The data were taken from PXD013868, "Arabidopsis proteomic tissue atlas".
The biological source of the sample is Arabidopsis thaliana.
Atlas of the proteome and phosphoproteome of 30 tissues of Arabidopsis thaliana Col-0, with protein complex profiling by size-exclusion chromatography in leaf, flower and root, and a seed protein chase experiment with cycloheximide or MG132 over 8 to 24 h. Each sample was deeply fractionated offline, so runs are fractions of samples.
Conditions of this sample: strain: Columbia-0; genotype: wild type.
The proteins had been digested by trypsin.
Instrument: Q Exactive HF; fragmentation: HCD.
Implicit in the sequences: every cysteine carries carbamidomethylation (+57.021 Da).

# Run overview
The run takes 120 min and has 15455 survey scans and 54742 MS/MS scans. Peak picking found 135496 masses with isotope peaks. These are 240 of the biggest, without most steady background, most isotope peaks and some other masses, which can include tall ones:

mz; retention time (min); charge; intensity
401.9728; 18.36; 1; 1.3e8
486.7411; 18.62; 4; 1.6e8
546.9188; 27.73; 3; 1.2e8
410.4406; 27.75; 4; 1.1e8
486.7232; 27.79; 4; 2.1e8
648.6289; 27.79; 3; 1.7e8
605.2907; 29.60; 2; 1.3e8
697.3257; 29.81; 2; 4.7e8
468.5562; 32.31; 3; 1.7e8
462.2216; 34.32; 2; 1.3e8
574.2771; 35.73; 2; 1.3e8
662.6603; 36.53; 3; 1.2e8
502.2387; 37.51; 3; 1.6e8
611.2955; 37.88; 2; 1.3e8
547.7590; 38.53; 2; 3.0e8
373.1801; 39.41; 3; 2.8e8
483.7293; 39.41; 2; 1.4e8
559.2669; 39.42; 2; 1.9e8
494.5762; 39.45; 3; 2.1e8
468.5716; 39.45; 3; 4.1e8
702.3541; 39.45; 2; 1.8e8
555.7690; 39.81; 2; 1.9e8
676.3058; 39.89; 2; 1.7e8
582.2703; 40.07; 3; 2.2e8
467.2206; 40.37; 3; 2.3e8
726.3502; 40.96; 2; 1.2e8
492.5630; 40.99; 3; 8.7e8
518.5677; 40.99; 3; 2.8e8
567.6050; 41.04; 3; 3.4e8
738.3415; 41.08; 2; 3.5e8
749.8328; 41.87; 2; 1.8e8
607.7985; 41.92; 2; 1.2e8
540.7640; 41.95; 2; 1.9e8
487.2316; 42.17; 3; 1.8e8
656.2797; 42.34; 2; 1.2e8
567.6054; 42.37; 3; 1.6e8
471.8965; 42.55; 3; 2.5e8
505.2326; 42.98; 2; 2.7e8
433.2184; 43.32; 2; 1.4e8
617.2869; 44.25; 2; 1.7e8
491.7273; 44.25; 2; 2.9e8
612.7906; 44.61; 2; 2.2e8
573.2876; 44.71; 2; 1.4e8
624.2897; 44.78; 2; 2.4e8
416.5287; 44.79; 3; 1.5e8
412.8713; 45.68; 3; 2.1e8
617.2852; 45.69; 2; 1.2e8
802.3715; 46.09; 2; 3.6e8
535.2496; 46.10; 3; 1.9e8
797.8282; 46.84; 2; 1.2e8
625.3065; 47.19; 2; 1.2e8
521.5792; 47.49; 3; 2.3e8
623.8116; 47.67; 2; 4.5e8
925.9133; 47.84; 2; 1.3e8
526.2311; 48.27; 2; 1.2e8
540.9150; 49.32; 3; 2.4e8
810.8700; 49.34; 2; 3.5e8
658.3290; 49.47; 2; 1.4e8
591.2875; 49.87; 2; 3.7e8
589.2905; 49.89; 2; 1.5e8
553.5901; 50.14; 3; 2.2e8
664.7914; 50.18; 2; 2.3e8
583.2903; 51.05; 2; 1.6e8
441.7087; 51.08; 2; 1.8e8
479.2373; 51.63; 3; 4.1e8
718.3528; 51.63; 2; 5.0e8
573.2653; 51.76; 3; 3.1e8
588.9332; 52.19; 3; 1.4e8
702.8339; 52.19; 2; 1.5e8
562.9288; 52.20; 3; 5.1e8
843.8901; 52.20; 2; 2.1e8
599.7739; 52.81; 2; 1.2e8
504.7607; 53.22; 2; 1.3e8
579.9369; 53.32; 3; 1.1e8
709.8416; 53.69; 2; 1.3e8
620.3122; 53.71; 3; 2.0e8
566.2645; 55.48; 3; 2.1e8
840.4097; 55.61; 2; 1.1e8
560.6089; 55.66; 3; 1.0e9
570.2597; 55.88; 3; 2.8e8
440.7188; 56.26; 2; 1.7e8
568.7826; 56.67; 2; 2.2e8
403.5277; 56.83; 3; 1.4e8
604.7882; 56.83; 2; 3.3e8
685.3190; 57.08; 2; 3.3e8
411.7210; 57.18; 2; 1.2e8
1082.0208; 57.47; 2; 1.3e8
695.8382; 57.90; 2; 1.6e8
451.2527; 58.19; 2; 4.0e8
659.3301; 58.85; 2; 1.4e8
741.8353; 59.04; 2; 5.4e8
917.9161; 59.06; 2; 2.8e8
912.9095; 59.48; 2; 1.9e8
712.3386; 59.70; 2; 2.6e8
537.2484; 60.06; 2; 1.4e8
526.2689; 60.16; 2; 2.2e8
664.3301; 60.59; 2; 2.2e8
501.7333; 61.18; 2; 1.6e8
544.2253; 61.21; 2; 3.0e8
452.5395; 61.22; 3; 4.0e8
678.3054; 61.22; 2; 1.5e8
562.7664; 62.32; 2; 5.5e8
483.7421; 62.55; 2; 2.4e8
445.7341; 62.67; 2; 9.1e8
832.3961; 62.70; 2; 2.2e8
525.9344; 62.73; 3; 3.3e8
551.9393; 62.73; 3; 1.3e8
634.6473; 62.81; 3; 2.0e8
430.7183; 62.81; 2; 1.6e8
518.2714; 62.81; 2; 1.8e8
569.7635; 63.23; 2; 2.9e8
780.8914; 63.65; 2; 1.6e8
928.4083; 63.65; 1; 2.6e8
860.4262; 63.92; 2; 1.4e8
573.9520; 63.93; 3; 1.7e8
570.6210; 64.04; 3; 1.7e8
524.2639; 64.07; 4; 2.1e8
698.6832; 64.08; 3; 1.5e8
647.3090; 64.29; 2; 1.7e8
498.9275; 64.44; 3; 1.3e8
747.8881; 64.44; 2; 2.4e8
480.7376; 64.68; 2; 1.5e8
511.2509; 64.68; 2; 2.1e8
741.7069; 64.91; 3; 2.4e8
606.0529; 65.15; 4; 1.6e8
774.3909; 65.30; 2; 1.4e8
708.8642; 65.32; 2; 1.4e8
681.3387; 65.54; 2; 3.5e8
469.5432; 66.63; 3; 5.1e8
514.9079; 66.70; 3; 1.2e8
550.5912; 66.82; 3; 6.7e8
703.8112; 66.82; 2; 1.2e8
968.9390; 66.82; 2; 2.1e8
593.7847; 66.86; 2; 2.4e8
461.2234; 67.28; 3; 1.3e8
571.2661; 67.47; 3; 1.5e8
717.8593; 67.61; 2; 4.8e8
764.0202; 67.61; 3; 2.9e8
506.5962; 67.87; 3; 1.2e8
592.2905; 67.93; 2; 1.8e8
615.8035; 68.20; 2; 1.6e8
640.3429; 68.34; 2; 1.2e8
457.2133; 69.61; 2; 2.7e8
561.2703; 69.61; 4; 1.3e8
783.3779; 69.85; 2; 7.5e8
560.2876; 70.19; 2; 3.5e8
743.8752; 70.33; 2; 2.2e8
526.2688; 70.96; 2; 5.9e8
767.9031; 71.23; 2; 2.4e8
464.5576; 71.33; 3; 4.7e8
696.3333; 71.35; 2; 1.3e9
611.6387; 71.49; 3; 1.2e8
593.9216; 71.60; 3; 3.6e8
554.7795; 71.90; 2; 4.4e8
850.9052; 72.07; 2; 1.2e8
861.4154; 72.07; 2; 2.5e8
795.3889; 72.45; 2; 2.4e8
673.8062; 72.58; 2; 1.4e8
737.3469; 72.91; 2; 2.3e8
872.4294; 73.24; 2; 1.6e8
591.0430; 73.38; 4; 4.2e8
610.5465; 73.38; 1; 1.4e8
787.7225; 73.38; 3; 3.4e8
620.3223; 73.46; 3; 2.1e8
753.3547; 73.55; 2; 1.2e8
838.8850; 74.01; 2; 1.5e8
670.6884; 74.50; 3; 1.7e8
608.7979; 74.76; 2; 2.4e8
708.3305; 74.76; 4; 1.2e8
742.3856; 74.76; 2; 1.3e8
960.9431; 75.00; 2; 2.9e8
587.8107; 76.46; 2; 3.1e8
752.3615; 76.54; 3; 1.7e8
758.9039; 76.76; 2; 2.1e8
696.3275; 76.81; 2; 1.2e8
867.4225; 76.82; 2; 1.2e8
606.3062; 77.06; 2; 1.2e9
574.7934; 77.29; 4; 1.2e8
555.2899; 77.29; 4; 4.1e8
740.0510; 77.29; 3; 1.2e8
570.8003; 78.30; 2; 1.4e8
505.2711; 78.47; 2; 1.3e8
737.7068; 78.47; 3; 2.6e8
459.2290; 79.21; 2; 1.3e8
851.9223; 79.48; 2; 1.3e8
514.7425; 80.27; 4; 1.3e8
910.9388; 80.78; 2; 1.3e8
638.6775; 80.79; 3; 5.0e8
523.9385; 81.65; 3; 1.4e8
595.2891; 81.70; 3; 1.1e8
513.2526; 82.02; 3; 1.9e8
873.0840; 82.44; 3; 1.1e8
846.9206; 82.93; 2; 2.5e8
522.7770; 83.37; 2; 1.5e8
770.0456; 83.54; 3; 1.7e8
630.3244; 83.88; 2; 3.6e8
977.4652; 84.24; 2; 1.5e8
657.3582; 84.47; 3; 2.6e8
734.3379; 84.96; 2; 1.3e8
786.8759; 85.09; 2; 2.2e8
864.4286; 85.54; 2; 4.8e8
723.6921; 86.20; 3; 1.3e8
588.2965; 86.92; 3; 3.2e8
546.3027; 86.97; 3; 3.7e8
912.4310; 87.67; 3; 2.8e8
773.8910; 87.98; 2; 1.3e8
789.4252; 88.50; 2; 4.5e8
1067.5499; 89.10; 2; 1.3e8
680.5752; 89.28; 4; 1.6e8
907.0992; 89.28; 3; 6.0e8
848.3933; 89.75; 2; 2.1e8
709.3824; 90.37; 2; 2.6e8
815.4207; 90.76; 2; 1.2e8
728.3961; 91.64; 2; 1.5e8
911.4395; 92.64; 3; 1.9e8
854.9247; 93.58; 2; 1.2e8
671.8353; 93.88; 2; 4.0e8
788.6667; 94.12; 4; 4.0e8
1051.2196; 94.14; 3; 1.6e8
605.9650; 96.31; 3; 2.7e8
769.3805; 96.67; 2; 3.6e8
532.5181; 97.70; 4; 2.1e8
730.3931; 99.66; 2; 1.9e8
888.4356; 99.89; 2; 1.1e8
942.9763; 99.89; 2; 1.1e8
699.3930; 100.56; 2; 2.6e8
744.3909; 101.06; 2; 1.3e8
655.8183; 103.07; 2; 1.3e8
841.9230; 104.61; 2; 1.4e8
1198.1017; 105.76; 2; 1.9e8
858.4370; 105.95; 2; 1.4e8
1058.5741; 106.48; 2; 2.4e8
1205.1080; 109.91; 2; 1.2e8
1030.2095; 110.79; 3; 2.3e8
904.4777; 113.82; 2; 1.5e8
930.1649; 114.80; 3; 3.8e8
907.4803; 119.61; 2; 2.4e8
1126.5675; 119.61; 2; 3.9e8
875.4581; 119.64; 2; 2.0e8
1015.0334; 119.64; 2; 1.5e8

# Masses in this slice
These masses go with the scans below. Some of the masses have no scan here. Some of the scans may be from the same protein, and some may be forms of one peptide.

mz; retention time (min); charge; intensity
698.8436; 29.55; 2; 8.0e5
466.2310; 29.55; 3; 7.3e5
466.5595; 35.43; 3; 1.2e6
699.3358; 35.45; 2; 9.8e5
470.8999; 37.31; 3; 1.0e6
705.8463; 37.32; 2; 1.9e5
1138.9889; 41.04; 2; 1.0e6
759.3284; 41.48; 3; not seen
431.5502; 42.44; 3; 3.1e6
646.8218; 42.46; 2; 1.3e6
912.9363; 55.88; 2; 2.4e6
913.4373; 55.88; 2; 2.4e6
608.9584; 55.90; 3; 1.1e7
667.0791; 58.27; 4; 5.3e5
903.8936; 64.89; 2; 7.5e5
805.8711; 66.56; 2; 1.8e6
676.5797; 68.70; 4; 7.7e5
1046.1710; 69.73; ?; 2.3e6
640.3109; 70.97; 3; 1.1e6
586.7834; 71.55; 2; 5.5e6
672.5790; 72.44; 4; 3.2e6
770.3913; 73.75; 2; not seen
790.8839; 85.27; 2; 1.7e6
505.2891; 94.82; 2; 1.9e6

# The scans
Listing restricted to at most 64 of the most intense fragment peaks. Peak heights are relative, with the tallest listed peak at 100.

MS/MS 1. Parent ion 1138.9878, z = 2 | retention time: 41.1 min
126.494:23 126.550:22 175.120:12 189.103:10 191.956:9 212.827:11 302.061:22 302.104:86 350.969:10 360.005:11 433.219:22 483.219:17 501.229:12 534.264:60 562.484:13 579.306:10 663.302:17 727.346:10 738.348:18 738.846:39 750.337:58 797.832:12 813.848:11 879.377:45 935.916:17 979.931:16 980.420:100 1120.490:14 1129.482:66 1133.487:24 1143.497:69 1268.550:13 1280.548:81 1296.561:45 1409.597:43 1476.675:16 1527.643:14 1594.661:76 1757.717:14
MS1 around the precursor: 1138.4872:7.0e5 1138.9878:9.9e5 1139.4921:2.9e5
Annotated peaks:
175.120 → y1
433.219 → y4
501.229 → b6-H2O
534.264 → y5
663.302 → y6
750.337 → y7
797.832 → y14++
879.377 → y8
935.916 → y16++
980.420 → y9
1129.482 → p-H2O++
1133.487 → b11
1143.497 → y10
1268.550 → a12
1280.548 → y11
1296.561 → b12
1409.597 → y12
1594.661 → y14
1757.717 → y15
Best match: GSSSSLYGQEHYTESETGNSR as its M+1 isotope (99%)
From: Protein NAP1 (NAP1, Q5S2C4)

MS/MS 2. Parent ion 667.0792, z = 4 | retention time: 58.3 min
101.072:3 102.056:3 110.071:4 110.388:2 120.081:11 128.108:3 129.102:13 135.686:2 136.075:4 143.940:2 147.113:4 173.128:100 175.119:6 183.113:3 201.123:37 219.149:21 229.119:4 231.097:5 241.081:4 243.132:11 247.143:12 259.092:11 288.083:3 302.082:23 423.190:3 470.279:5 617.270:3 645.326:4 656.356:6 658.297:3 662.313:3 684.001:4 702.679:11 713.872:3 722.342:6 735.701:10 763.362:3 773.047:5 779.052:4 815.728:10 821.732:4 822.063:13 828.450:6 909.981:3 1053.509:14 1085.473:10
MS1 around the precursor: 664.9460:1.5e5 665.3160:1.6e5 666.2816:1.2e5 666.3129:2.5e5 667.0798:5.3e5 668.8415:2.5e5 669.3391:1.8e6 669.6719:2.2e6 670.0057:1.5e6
Annotated peaks:
101.072 → imm. Q
102.056 → imm. E
136.075 → imm. Y
173.128 → a2
175.119 → y1
183.113 → b2-H2O
201.123 → b2
229.119 → internal-VE
231.097 → internal-EE-CO
241.081 → internal-EE-H2O
259.092 → internal-EE
288.083 → internal-GDD
470.279 → y8++
645.326 → y17+++
656.356 → y12++
662.313 → p-NH3++++
702.679 → y19+++
713.872 → y13++
735.701 → y20+++
821.732 → y22+++
822.063 → y22+++ iso1
828.450 → y15++
909.981 → y16++
1053.509 → y19++
Best match: TVEEVGDDYTKDGTVDLQGNPVRR as its M+2 isotope (90%)
From: Protein NRT1/ PTR FAMILY 5.2 (NPF5.2, Q9FNL7)

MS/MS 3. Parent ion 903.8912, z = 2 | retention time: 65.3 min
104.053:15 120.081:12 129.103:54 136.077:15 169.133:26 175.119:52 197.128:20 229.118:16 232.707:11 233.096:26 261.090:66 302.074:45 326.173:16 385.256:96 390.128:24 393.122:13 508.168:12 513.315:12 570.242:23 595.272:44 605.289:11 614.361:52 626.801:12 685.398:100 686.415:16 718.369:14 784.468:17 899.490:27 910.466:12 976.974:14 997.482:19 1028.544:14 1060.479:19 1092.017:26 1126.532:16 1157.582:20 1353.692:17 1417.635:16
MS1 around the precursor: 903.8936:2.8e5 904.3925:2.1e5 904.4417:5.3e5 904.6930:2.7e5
Annotated peaks:
104.053 → imm. M
120.081 → imm. F
129.103 → y1-H2O
233.096 → a2
261.090 → b2
390.128 → b3
595.272 → y5
910.466 → y8
997.482 → y9
1126.532 → y10
1417.635 → y13
Best match: MEESGFESTTISDVM(+15.99)K (90%)
From: chorismate mutase (AT9943_LOCUS18837, A0A7G2FDR8)

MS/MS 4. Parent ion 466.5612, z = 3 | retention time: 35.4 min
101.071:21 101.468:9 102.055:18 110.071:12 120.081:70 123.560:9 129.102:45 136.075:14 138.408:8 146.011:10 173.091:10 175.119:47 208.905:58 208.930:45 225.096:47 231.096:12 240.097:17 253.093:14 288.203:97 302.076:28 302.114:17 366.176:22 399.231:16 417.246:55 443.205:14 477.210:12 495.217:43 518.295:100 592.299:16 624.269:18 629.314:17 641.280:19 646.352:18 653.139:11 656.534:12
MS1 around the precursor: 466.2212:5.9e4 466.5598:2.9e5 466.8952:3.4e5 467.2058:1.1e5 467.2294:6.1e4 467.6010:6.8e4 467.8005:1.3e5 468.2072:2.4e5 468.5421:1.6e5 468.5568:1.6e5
Annotated peaks:
101.071 → imm. Q
102.055 → imm. E
110.071 → imm. H
175.119 → y1
225.096 → a2
231.096 → internal-TE
253.093 → b2
288.203 → y2
366.176 → b3
399.231 → y3-H2O
417.246 → y3
477.210 → b4-H2O
495.217 → b4
518.295 → y4
624.269 → b5
646.352 → y5
Best match: N(+0.98)HLEEQQTEIR (98%)
From: Protein CROWDED NUCLEI 1 (CRWN1, F4HRT5)

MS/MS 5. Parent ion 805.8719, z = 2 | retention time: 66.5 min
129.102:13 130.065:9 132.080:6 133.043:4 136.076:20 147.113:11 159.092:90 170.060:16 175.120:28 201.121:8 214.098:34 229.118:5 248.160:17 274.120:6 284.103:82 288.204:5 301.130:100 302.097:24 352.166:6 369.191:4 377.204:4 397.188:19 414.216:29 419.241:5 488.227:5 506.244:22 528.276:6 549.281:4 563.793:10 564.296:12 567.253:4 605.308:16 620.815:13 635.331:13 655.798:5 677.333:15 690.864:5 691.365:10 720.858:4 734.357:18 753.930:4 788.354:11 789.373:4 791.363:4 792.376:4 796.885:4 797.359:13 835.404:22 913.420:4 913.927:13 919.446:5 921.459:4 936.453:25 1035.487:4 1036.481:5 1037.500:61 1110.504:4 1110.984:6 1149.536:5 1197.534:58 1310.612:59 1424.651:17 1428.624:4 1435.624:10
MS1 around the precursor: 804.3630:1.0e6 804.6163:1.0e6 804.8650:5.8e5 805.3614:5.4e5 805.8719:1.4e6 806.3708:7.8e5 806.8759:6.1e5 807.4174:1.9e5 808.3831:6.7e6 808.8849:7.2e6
Annotated peaks:
129.102 → y1-H2O
133.043 → imm. C(cam)
147.113 → y1
159.092 → imm. W
229.118 → internal-EV
248.160 → y2
274.120 → internal-LC
284.103 → b2-NH3
301.130 → b2
377.204 → y3
397.188 → b3-NH3
414.216 → b3
506.244 → y4
605.308 → y5
734.357 → y6
797.359 → p-NH3++
835.404 → y7
936.453 → y8
1037.500 → y9
1197.534 → y10
1310.612 → y11
1424.651 → y12
Best match: WNLCTTTEVEETK (99%)
From: Protein NRT1/ PTR FAMILY 5.2 (NPF5.2, Q9FNL7)

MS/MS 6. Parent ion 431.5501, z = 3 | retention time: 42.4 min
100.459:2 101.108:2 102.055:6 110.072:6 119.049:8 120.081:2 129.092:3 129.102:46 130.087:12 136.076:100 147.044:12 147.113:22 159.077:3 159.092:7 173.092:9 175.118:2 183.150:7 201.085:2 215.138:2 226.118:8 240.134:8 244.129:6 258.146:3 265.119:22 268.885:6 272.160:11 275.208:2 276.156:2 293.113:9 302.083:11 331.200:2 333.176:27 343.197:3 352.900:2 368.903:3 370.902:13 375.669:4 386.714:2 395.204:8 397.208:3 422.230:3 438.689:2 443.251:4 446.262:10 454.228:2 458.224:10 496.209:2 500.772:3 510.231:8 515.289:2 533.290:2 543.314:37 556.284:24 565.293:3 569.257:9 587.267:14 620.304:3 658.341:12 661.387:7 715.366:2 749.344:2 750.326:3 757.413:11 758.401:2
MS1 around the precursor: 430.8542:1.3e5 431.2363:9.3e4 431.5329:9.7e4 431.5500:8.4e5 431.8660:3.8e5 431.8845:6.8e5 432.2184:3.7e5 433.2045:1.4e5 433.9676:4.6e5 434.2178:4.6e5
Annotated peaks:
101.108 → imm. K
102.055 → imm. E
129.102 → y1-H2O
130.087 → y1-NH3
136.076 → imm. Y
147.113 → y1
244.129 → internal-DK
258.146 → y2-H2O
265.119 → a2
272.160 → y5++
276.156 → y2
293.113 → b2
333.176 → y3
343.197 → internal-DKV
375.669 → b6++
397.208 → internal-PLGE
443.251 → y8++
446.262 → y4
458.224 → internal-DKVD
500.772 → y9++
543.314 → y5
556.284 → y10-H2O++
565.293 → y10++
658.341 → y6
750.326 → b6
757.413 → y7
Best match: YEDKVDPLGEK (99%)
From: Reticulon-like protein B1 (RTNLB1, Q9SUR3)

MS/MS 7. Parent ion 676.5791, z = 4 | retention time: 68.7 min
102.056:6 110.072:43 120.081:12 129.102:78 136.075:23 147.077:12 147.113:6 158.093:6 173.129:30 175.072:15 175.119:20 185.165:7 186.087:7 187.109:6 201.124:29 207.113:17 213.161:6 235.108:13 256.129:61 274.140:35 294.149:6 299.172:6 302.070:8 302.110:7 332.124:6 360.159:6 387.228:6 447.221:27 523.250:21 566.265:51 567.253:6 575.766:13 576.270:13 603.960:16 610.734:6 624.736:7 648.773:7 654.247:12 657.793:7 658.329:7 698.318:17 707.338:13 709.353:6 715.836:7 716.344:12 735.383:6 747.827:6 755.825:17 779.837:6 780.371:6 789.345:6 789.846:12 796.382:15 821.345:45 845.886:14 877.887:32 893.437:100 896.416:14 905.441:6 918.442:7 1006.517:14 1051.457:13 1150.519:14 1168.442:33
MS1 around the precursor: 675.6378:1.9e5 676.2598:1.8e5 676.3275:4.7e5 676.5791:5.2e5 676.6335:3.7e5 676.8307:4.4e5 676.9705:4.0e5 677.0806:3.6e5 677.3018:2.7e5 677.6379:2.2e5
Annotated peaks:
102.056 → imm. E
110.072 → imm. H
120.081 → imm. F
136.075 → imm. Y
158.093 → y1-NH3
175.119 → y1
447.221 → y7++
523.250 → b14+++
566.265 → b15+++
603.960 → b16+++
658.329 → y16+++
707.338 → b13-NH3++
709.353 → y5
715.836 → b13++
716.344 → b13++ iso1
796.382 → y6
893.437 → y7
896.416 → b16-H2O++
905.441 → b16++
918.442 → y15++
1006.517 → y8
1150.519 → y19-H2O++
Best match: KANAPM(+15.99)THDITSFHELPSLEYER as its M+1 isotope (90%)
From: Protein NRT1/ PTR FAMILY 5.2 (NPF5.2, Q9FNL7)

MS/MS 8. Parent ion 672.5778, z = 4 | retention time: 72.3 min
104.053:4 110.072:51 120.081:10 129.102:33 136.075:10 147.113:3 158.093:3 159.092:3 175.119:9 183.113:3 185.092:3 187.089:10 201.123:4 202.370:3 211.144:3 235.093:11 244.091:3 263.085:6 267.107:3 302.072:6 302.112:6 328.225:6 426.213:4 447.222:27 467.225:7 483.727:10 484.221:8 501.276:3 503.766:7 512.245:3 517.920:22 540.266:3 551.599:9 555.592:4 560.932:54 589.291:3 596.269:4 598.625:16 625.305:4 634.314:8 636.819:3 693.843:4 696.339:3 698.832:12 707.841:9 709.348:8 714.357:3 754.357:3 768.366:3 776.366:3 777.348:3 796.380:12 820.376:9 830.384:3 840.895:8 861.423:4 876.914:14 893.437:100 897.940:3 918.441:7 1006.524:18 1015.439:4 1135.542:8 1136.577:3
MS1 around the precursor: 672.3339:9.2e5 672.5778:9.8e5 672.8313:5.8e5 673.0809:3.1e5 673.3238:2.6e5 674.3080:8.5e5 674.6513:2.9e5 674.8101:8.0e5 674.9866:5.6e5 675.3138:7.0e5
Annotated peaks:
104.053 → imm. M
110.072 → imm. H
120.081 → imm. F
136.075 → imm. Y
158.093 → y1-NH3
175.119 → y1
183.113 → b2-NH3
185.092 → internal-PS
201.123 → internal-SL
211.144 → internal-LP
267.107 → internal-HE
426.213 → b8++
447.222 → y7++
467.225 → y3
483.727 → b9++
503.766 → y8++
517.920 → b14+++
540.266 → b10++
560.932 → b15+++
596.269 → y4
598.625 → b16+++
625.305 → b12-H2O++
634.314 → b12++
636.819 → y10++
696.339 → b7-H2O
698.832 → b13-H2O++
707.841 → b13++
709.348 → y5
714.357 → b7
776.366 → b14++
796.380 → y6
840.895 → b15++
893.437 → y7
918.441 → y15++
1006.524 → y8
1135.542 → y9
Best match: KANAPMTHDITSFHELPSLEYER as its M+1 isotope (99%)
From: Protein NRT1/ PTR FAMILY 5.2 (NPF5.2, Q9FNL7)

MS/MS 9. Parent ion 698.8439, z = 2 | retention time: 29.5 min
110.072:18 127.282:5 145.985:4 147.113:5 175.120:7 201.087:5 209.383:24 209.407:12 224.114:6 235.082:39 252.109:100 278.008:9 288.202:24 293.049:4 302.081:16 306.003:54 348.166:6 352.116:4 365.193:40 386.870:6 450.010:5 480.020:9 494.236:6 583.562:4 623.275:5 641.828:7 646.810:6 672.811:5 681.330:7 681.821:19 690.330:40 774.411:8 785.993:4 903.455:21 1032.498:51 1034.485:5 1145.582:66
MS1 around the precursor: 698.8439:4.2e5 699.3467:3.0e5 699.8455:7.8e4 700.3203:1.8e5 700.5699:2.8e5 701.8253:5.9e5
Relative to scan 4, this peptide measures about 0.99 Da lighter. Recurring here: that scan's y1 and y2. Shifted by that mass: scan 4's b2 to 252.109, b3 to 365.193, b4 to 494.236, b5 to 623.275.
Annotated peaks:
110.072 → imm. H
175.120 → y1
224.114 → a2
235.082 → b2-NH3
252.109 → b2
288.202 → y2
348.166 → b3-NH3
365.193 → b3
494.236 → b4
623.275 → b5
641.828 → y10++
690.330 → p-NH3++
774.411 → y6
903.455 → y7
1032.498 → y8
1145.582 → y9
Best match: NHLEEQQTEIR (99%)
From: Protein CROWDED NUCLEI 1 (CRWN1, F4HRT5)

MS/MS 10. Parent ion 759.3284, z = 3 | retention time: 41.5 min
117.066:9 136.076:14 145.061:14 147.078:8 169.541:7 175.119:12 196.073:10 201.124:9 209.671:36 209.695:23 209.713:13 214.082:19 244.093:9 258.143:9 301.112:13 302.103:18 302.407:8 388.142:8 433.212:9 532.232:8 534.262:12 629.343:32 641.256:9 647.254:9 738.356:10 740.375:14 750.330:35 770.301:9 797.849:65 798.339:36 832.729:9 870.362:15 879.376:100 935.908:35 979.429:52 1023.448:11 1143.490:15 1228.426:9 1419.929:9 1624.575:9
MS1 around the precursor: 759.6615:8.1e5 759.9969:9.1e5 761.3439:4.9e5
Annotated peaks:
117.066 → a2
136.076 → imm. Y
145.061 → b2
175.119 → y1
201.124 → internal-SL
214.082 → b3-H2O
301.112 → b4-H2O
388.142 → b5-H2O
433.212 → y4
534.262 → y5
750.330 → y7
797.849 → y14++
798.339 → b15-H2O++
870.362 → y15-H2O++
879.376 → y8
935.908 → y16++
979.429 → y17++
1143.490 → y10
Best match: GSSSSLYGQEHYTESETGNSR (99%)
From: Protein NAP1 (NAP1, Q5S2C4)

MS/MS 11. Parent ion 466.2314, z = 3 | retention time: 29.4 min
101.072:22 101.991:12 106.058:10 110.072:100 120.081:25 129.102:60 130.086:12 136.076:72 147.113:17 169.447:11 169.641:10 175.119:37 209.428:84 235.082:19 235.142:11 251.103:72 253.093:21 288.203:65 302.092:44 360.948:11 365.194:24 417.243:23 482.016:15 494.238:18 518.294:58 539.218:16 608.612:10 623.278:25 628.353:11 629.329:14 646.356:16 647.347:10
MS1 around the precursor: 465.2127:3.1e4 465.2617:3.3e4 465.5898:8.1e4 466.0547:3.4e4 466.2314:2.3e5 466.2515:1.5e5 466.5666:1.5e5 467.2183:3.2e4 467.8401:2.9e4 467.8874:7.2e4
The same neutral mass as scan 9, at another charge and at about the same time. Shared peaks include that scan's b3, b4, b5, y1 and y2.
Annotated peaks:
101.072 → imm. Q
110.072 → imm. H
175.119 → y1
235.082 → b2-NH3
288.203 → y2
365.194 → b3
417.243 → y3
494.238 → b4
518.294 → y4
623.278 → b5
629.329 → y5-NH3
646.356 → y5
Best match: NHLEEQQTEIR (99%)
From: Protein CROWDED NUCLEI 1 (CRWN1, F4HRT5)

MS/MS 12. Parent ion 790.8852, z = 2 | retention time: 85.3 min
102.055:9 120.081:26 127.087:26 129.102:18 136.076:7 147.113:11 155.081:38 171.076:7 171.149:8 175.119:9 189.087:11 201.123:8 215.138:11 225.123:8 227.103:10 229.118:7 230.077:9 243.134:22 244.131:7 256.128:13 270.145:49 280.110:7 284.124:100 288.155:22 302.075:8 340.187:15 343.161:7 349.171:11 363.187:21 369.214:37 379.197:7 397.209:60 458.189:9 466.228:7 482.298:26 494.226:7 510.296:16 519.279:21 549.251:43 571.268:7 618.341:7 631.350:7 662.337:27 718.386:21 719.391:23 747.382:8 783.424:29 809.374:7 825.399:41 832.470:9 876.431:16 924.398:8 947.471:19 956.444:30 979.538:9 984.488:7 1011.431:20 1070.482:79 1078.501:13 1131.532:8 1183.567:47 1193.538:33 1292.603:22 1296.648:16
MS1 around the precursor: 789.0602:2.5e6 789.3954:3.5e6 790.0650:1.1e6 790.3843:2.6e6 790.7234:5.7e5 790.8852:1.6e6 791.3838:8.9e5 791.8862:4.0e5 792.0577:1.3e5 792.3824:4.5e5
Annotated peaks:
102.055 → imm. E
127.087 → a2
129.102 → y1-H2O
136.076 → imm. Y
147.113 → y1
155.081 → b2
215.138 → internal-EL-CO
225.123 → internal-EL-H2O
227.103 → internal-PE
243.134 → internal-EL
256.128 → a3
284.124 → b3
340.187 → internal-PEL
363.187 → y3
369.214 → a4
379.197 → b4-H2O
397.209 → b4
482.298 → a5
510.296 → b5
549.251 → y5
662.337 → y6
825.399 → y7
956.444 → y8
1070.482 → y9
1183.567 → y10
1296.648 → y11
Best match: GPELINMYIGESEK as its M+1 isotope (90%)

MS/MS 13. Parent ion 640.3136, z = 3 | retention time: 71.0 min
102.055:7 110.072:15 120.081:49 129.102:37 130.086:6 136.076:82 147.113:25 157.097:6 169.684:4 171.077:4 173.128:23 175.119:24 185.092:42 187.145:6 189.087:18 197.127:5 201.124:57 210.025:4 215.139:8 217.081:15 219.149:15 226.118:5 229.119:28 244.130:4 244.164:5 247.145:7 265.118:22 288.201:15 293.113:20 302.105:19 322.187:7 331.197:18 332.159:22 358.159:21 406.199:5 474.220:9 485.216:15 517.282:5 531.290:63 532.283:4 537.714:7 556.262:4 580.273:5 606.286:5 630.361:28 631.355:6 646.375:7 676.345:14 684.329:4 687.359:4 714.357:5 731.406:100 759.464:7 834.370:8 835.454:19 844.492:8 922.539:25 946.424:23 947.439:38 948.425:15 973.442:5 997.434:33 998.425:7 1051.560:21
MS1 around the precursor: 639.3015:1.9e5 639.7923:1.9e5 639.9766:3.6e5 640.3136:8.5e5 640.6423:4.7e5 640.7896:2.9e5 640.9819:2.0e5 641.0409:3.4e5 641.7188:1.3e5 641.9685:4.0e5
Annotated peaks: none made
Best match: no confident match

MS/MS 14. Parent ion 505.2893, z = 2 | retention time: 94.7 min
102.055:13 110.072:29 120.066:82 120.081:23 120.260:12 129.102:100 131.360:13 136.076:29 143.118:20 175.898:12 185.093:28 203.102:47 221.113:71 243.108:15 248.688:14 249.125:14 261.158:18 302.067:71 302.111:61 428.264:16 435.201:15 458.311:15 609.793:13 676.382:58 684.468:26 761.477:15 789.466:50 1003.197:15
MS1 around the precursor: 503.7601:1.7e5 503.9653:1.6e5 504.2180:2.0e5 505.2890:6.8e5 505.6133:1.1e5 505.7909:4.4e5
Annotated peaks:
102.055 → y1-H2O
120.066 → y1
120.081 → imm. F
203.102 → y2-H2O
221.113 → y2
249.125 → internal-TF
261.158 → internal-FL
428.264 → b3
435.201 → internal-WTF
676.382 → b5
789.466 → b6
Best match: KLWTFLTT (99%)
From: Protein CROWDED NUCLEI 1 (CRWN1, F4HRT5) (or a close relative)

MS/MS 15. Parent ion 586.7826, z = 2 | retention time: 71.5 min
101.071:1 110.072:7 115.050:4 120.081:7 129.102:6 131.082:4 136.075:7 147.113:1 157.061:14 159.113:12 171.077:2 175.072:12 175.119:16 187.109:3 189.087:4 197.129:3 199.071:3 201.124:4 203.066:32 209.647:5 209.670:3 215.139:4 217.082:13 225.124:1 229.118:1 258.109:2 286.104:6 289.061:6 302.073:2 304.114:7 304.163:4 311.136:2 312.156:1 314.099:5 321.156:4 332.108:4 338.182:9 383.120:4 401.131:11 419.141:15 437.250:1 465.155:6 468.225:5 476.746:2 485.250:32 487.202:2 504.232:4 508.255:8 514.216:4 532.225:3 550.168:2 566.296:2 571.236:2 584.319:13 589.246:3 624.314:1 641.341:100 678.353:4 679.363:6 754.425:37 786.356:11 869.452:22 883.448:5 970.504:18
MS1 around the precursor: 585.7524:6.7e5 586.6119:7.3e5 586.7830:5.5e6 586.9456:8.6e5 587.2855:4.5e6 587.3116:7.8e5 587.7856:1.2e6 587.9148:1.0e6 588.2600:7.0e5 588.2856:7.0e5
Annotated peaks:
120.081 → imm. F
136.075 → imm. Y
175.072 → a2
175.119 → y1
189.087 → internal-DT-CO
199.071 → internal-DT-H2O
201.124 → internal-DL-CO
203.066 → b2
217.082 → internal-DT
229.118 → internal-DL
286.104 → b3-H2O
304.114 → b3
314.099 → internal-DTD-H2O
321.156 → y2-NH3
332.108 → internal-DTD
338.182 → y2
401.131 → b4-H2O
419.141 → b4
468.225 → y3-NH3
476.746 → y8-H2O++
485.250 → y3
504.232 → a5
514.216 → b5-H2O
532.225 → b5
571.236 → b6-H2O
584.319 → y4
589.246 → b6
624.314 → y5-NH3
641.341 → y5
754.425 → y6
869.452 → y7
970.504 → y8
Best match: SDTDLGVFYR (99%)
From: Probable pectinesterase/pectinesterase inhibitor 32 (PME32, Q9LXK7)

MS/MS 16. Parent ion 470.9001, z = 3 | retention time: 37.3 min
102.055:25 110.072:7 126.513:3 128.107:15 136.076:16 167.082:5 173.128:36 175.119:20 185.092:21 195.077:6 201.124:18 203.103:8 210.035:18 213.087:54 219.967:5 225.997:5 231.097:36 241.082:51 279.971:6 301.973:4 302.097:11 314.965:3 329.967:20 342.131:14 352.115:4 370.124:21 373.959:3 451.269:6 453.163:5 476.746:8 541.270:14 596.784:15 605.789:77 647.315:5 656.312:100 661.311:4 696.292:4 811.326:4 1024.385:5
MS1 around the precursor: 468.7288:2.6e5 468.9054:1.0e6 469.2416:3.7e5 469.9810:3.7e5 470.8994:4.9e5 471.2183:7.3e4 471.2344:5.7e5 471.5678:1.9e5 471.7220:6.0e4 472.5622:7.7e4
Annotated peaks:
102.055 → imm. E
136.076 → imm. Y
173.128 → a2
175.119 → y1
201.124 → b2
203.103 → internal-TE-CO
213.087 → internal-TE-H2O
231.097 → internal-TE
451.269 → y3
476.746 → y7++
541.270 → y8++
596.784 → y9-H2O++
605.789 → y9++
647.315 → y10-H2O++
656.312 → y10++
Best match: VTEEERSEYLR (99%)
From: Protein CROWDED NUCLEI 1 (CRWN1, F4HRT5)

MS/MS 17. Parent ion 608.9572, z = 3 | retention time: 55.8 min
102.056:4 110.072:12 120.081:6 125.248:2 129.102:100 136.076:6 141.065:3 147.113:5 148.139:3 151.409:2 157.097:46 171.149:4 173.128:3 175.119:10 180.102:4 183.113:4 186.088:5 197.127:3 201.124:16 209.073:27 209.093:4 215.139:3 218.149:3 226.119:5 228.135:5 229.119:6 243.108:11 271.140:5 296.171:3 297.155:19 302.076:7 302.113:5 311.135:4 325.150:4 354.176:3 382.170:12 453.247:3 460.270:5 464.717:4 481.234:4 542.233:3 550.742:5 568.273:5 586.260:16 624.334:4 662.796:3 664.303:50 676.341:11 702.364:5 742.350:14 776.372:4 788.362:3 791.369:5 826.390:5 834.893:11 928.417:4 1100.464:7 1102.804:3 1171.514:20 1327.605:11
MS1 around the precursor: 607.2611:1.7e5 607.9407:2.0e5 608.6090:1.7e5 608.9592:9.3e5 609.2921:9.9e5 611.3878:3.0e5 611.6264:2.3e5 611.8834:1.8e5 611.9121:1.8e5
Annotated peaks:
102.056 → imm. E
110.072 → imm. H
129.102 → a2
157.097 → b2
175.119 → y1
186.088 → internal-AN
228.135 → b3
243.108 → internal-ANG
271.140 → internal-NGV
325.150 → b4-NH3
382.170 → b5-NH3
460.270 → y3
464.717 → y7++
542.233 → y9-NH3++
550.742 → y9++
586.260 → y10++
664.303 → y12++
676.341 → y5
742.350 → y14++
791.369 → y6
834.893 → y16++
1171.514 → y10
1327.605 → y12
Best match: GVANGVGVAGDHDSEWVR (99%)
From: Protein NAP1 (NAP1, Q5S2C4)

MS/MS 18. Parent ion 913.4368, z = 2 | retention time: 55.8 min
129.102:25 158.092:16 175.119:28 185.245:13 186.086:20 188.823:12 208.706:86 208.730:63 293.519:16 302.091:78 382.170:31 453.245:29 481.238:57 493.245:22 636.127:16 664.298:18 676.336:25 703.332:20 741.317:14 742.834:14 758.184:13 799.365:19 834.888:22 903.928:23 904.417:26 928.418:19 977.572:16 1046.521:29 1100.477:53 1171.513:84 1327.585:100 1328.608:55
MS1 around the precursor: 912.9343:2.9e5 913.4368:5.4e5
Annotated peaks:
129.102 → a2
158.092 → y1-NH3
175.119 → y1
186.086 → internal-AN
382.170 → b5-NH3
481.238 → b6-NH3
664.298 → y12++
676.336 → y5
799.365 → y15++
834.888 → y16++
903.928 → p-H2O++
904.417 → p-NH3++
928.418 → y7
1100.477 → y9
1171.513 → y10
1327.585 → y12
Best match: GVANGVGVAGDHDSEWVR as its M+1 isotope (90%)
From: Protein NAP1 (NAP1, Q5S2C4)

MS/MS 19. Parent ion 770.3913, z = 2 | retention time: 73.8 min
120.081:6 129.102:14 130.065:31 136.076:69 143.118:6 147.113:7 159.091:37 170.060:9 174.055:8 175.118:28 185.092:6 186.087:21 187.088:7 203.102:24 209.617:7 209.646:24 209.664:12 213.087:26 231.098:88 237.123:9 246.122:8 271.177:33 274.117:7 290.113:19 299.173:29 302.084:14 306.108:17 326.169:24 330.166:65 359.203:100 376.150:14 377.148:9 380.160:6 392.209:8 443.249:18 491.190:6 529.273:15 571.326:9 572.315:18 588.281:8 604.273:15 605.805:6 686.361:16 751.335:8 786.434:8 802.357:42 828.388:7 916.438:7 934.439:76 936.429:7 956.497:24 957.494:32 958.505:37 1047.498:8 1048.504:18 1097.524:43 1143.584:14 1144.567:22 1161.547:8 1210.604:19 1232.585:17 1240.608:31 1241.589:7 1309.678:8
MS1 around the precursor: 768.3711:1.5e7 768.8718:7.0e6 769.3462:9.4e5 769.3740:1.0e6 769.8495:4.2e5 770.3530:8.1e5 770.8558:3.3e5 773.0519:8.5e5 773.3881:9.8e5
Annotated peaks:
129.102 → y1-H2O
136.076 → imm. Y
147.113 → y1
203.102 → a2
213.087 → b2-H2O
231.098 → b2
330.166 → b3
392.209 → y4
443.249 → b4
529.273 → y5
605.805 → y10++
1097.524 → y9
1210.604 → y10
1309.678 → y11
Best match: TEVLYYLEHGTSK (99%)
From: hypothetical protein (AT9943_LOCUS22594, A0A7G2FLI8)

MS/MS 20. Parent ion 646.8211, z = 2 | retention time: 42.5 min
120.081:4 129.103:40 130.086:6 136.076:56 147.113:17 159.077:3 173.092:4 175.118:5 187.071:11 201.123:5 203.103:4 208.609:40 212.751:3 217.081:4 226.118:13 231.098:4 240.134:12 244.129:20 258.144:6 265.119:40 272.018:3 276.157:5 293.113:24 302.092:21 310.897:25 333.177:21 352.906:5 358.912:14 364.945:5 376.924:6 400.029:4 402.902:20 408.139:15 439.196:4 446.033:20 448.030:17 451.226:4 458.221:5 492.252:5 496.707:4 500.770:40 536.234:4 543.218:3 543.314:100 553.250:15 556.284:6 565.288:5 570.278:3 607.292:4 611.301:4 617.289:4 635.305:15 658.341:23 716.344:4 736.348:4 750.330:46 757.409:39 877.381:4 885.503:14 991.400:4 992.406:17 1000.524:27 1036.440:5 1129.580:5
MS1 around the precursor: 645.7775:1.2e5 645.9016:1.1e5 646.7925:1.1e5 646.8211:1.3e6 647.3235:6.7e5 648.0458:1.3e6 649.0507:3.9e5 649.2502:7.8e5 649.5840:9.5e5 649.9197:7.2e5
The same neutral mass as scan 6, in a different charge state and at about the same time. Recurring here: scan 6's y1, y2, y3, y5, y6, y7, y9++ and y10++.
Annotated peaks:
129.103 → y1-H2O
130.086 → y1-NH3
136.076 → imm. Y
147.113 → y1
159.077 → internal-GE-CO
187.071 → internal-GE
244.129 → internal-DK
258.144 → y2-H2O
265.119 → a2
276.157 → y2
293.113 → b2
333.177 → y3
408.139 → b3
458.221 → internal-DKVD
492.252 → y9-NH3++
500.770 → y9++
536.234 → b4
543.314 → y5
556.284 → y10-H2O++
565.288 → y10++
617.289 → b5-H2O
635.305 → b5
658.341 → y6
750.330 → b6
757.409 → y7
885.503 → y8
1000.524 → y9
1129.580 → y10
Best match: YEDKVDPLGEK (99%)
From: Reticulon-like protein B1 (RTNLB1, Q9SUR3)

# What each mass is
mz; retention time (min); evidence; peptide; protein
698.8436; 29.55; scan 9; NHLEEQQTEIR; CRWN1
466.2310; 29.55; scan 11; NHLEEQQTEIR; CRWN1
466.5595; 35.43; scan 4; N(+0.98)HLEEQQTEIR; CRWN1
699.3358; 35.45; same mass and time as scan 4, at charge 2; N(+0.98)HLEEQQTEIR; CRWN1
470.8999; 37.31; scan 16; VTEEERSEYLR; CRWN1
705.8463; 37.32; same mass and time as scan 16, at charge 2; VTEEERSEYLR; CRWN1
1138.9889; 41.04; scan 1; GSSSSLYGQEHYTESETGNSR as its M+1 isotope; NAP1
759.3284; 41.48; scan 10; GSSSSLYGQEHYTESETGNSR; NAP1
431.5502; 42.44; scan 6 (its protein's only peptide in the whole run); YEDKVDPLGEK; RTNLB1 (rests on one peptide)
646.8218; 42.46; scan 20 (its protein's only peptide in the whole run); YEDKVDPLGEK; RTNLB1 (rests on one peptide)
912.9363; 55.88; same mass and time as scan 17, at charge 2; GVANGVGVAGDHDSEWVR; NAP1
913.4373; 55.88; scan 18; GVANGVGVAGDHDSEWVR as its M+1 isotope; NAP1
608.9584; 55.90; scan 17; GVANGVGVAGDHDSEWVR; NAP1
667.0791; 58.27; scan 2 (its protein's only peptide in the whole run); TVEEVGDDYTKDGTVDLQGNPVRR as its M+2 isotope; NPF5.2 (rests on one peptide)
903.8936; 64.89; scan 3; MEESGFESTTISDVM(+15.99)K; chorismate mutase (A0A7G2FDR8)
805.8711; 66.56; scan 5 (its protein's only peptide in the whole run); WNLCTTTEVEETK; NPF5.2 (rests on one peptide)
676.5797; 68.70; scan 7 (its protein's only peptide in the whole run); KANAPM(+15.99)THDITSFHELPSLEYER as its M+1 isotope; NPF5.2 (rests on one peptide)
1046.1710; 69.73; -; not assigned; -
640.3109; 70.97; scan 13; not assigned; -
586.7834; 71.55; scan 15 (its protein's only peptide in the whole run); SDTDLGVFYR; PME32 (rests on one peptide)
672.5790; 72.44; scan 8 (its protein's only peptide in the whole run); KANAPMTHDITSFHELPSLEYER as its M+1 isotope; NPF5.2 (rests on one peptide)
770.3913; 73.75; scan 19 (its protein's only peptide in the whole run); TEVLYYLEHGTSK; hypothetical protein (A0A7G2FLI8) (rests on one peptide)
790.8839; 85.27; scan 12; GPELINMYIGESEK as its M+1 isotope; -
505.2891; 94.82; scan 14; KLWTFLTT; CRWN1 (or a close relative)

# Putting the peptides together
- Scans 1, 10, 17 and 18: 2 peptides of Protein NAP1 (NAP1, Q5S2C4). These scans cover residues 1110-1127 and 1348-1368 of its 1425 residues.
- Scans 2, 5, 7 and 8: 3 peptides of Protein NRT1/ PTR FAMILY 5.2 (NPF5.2, Q9FNL7). These scans cover residues 2-25, 265-287 and 315-327 of its 582 residues.
- Scans 4, 9, 11, 14 and 16: 3 peptides of Protein CROWDED NUCLEI 1 (CRWN1, F4HRT5). These scans cover residues 478-488, 684-694 and 1125-1132 of its 1132 residues. 1 of the peptides could also come from a close relative.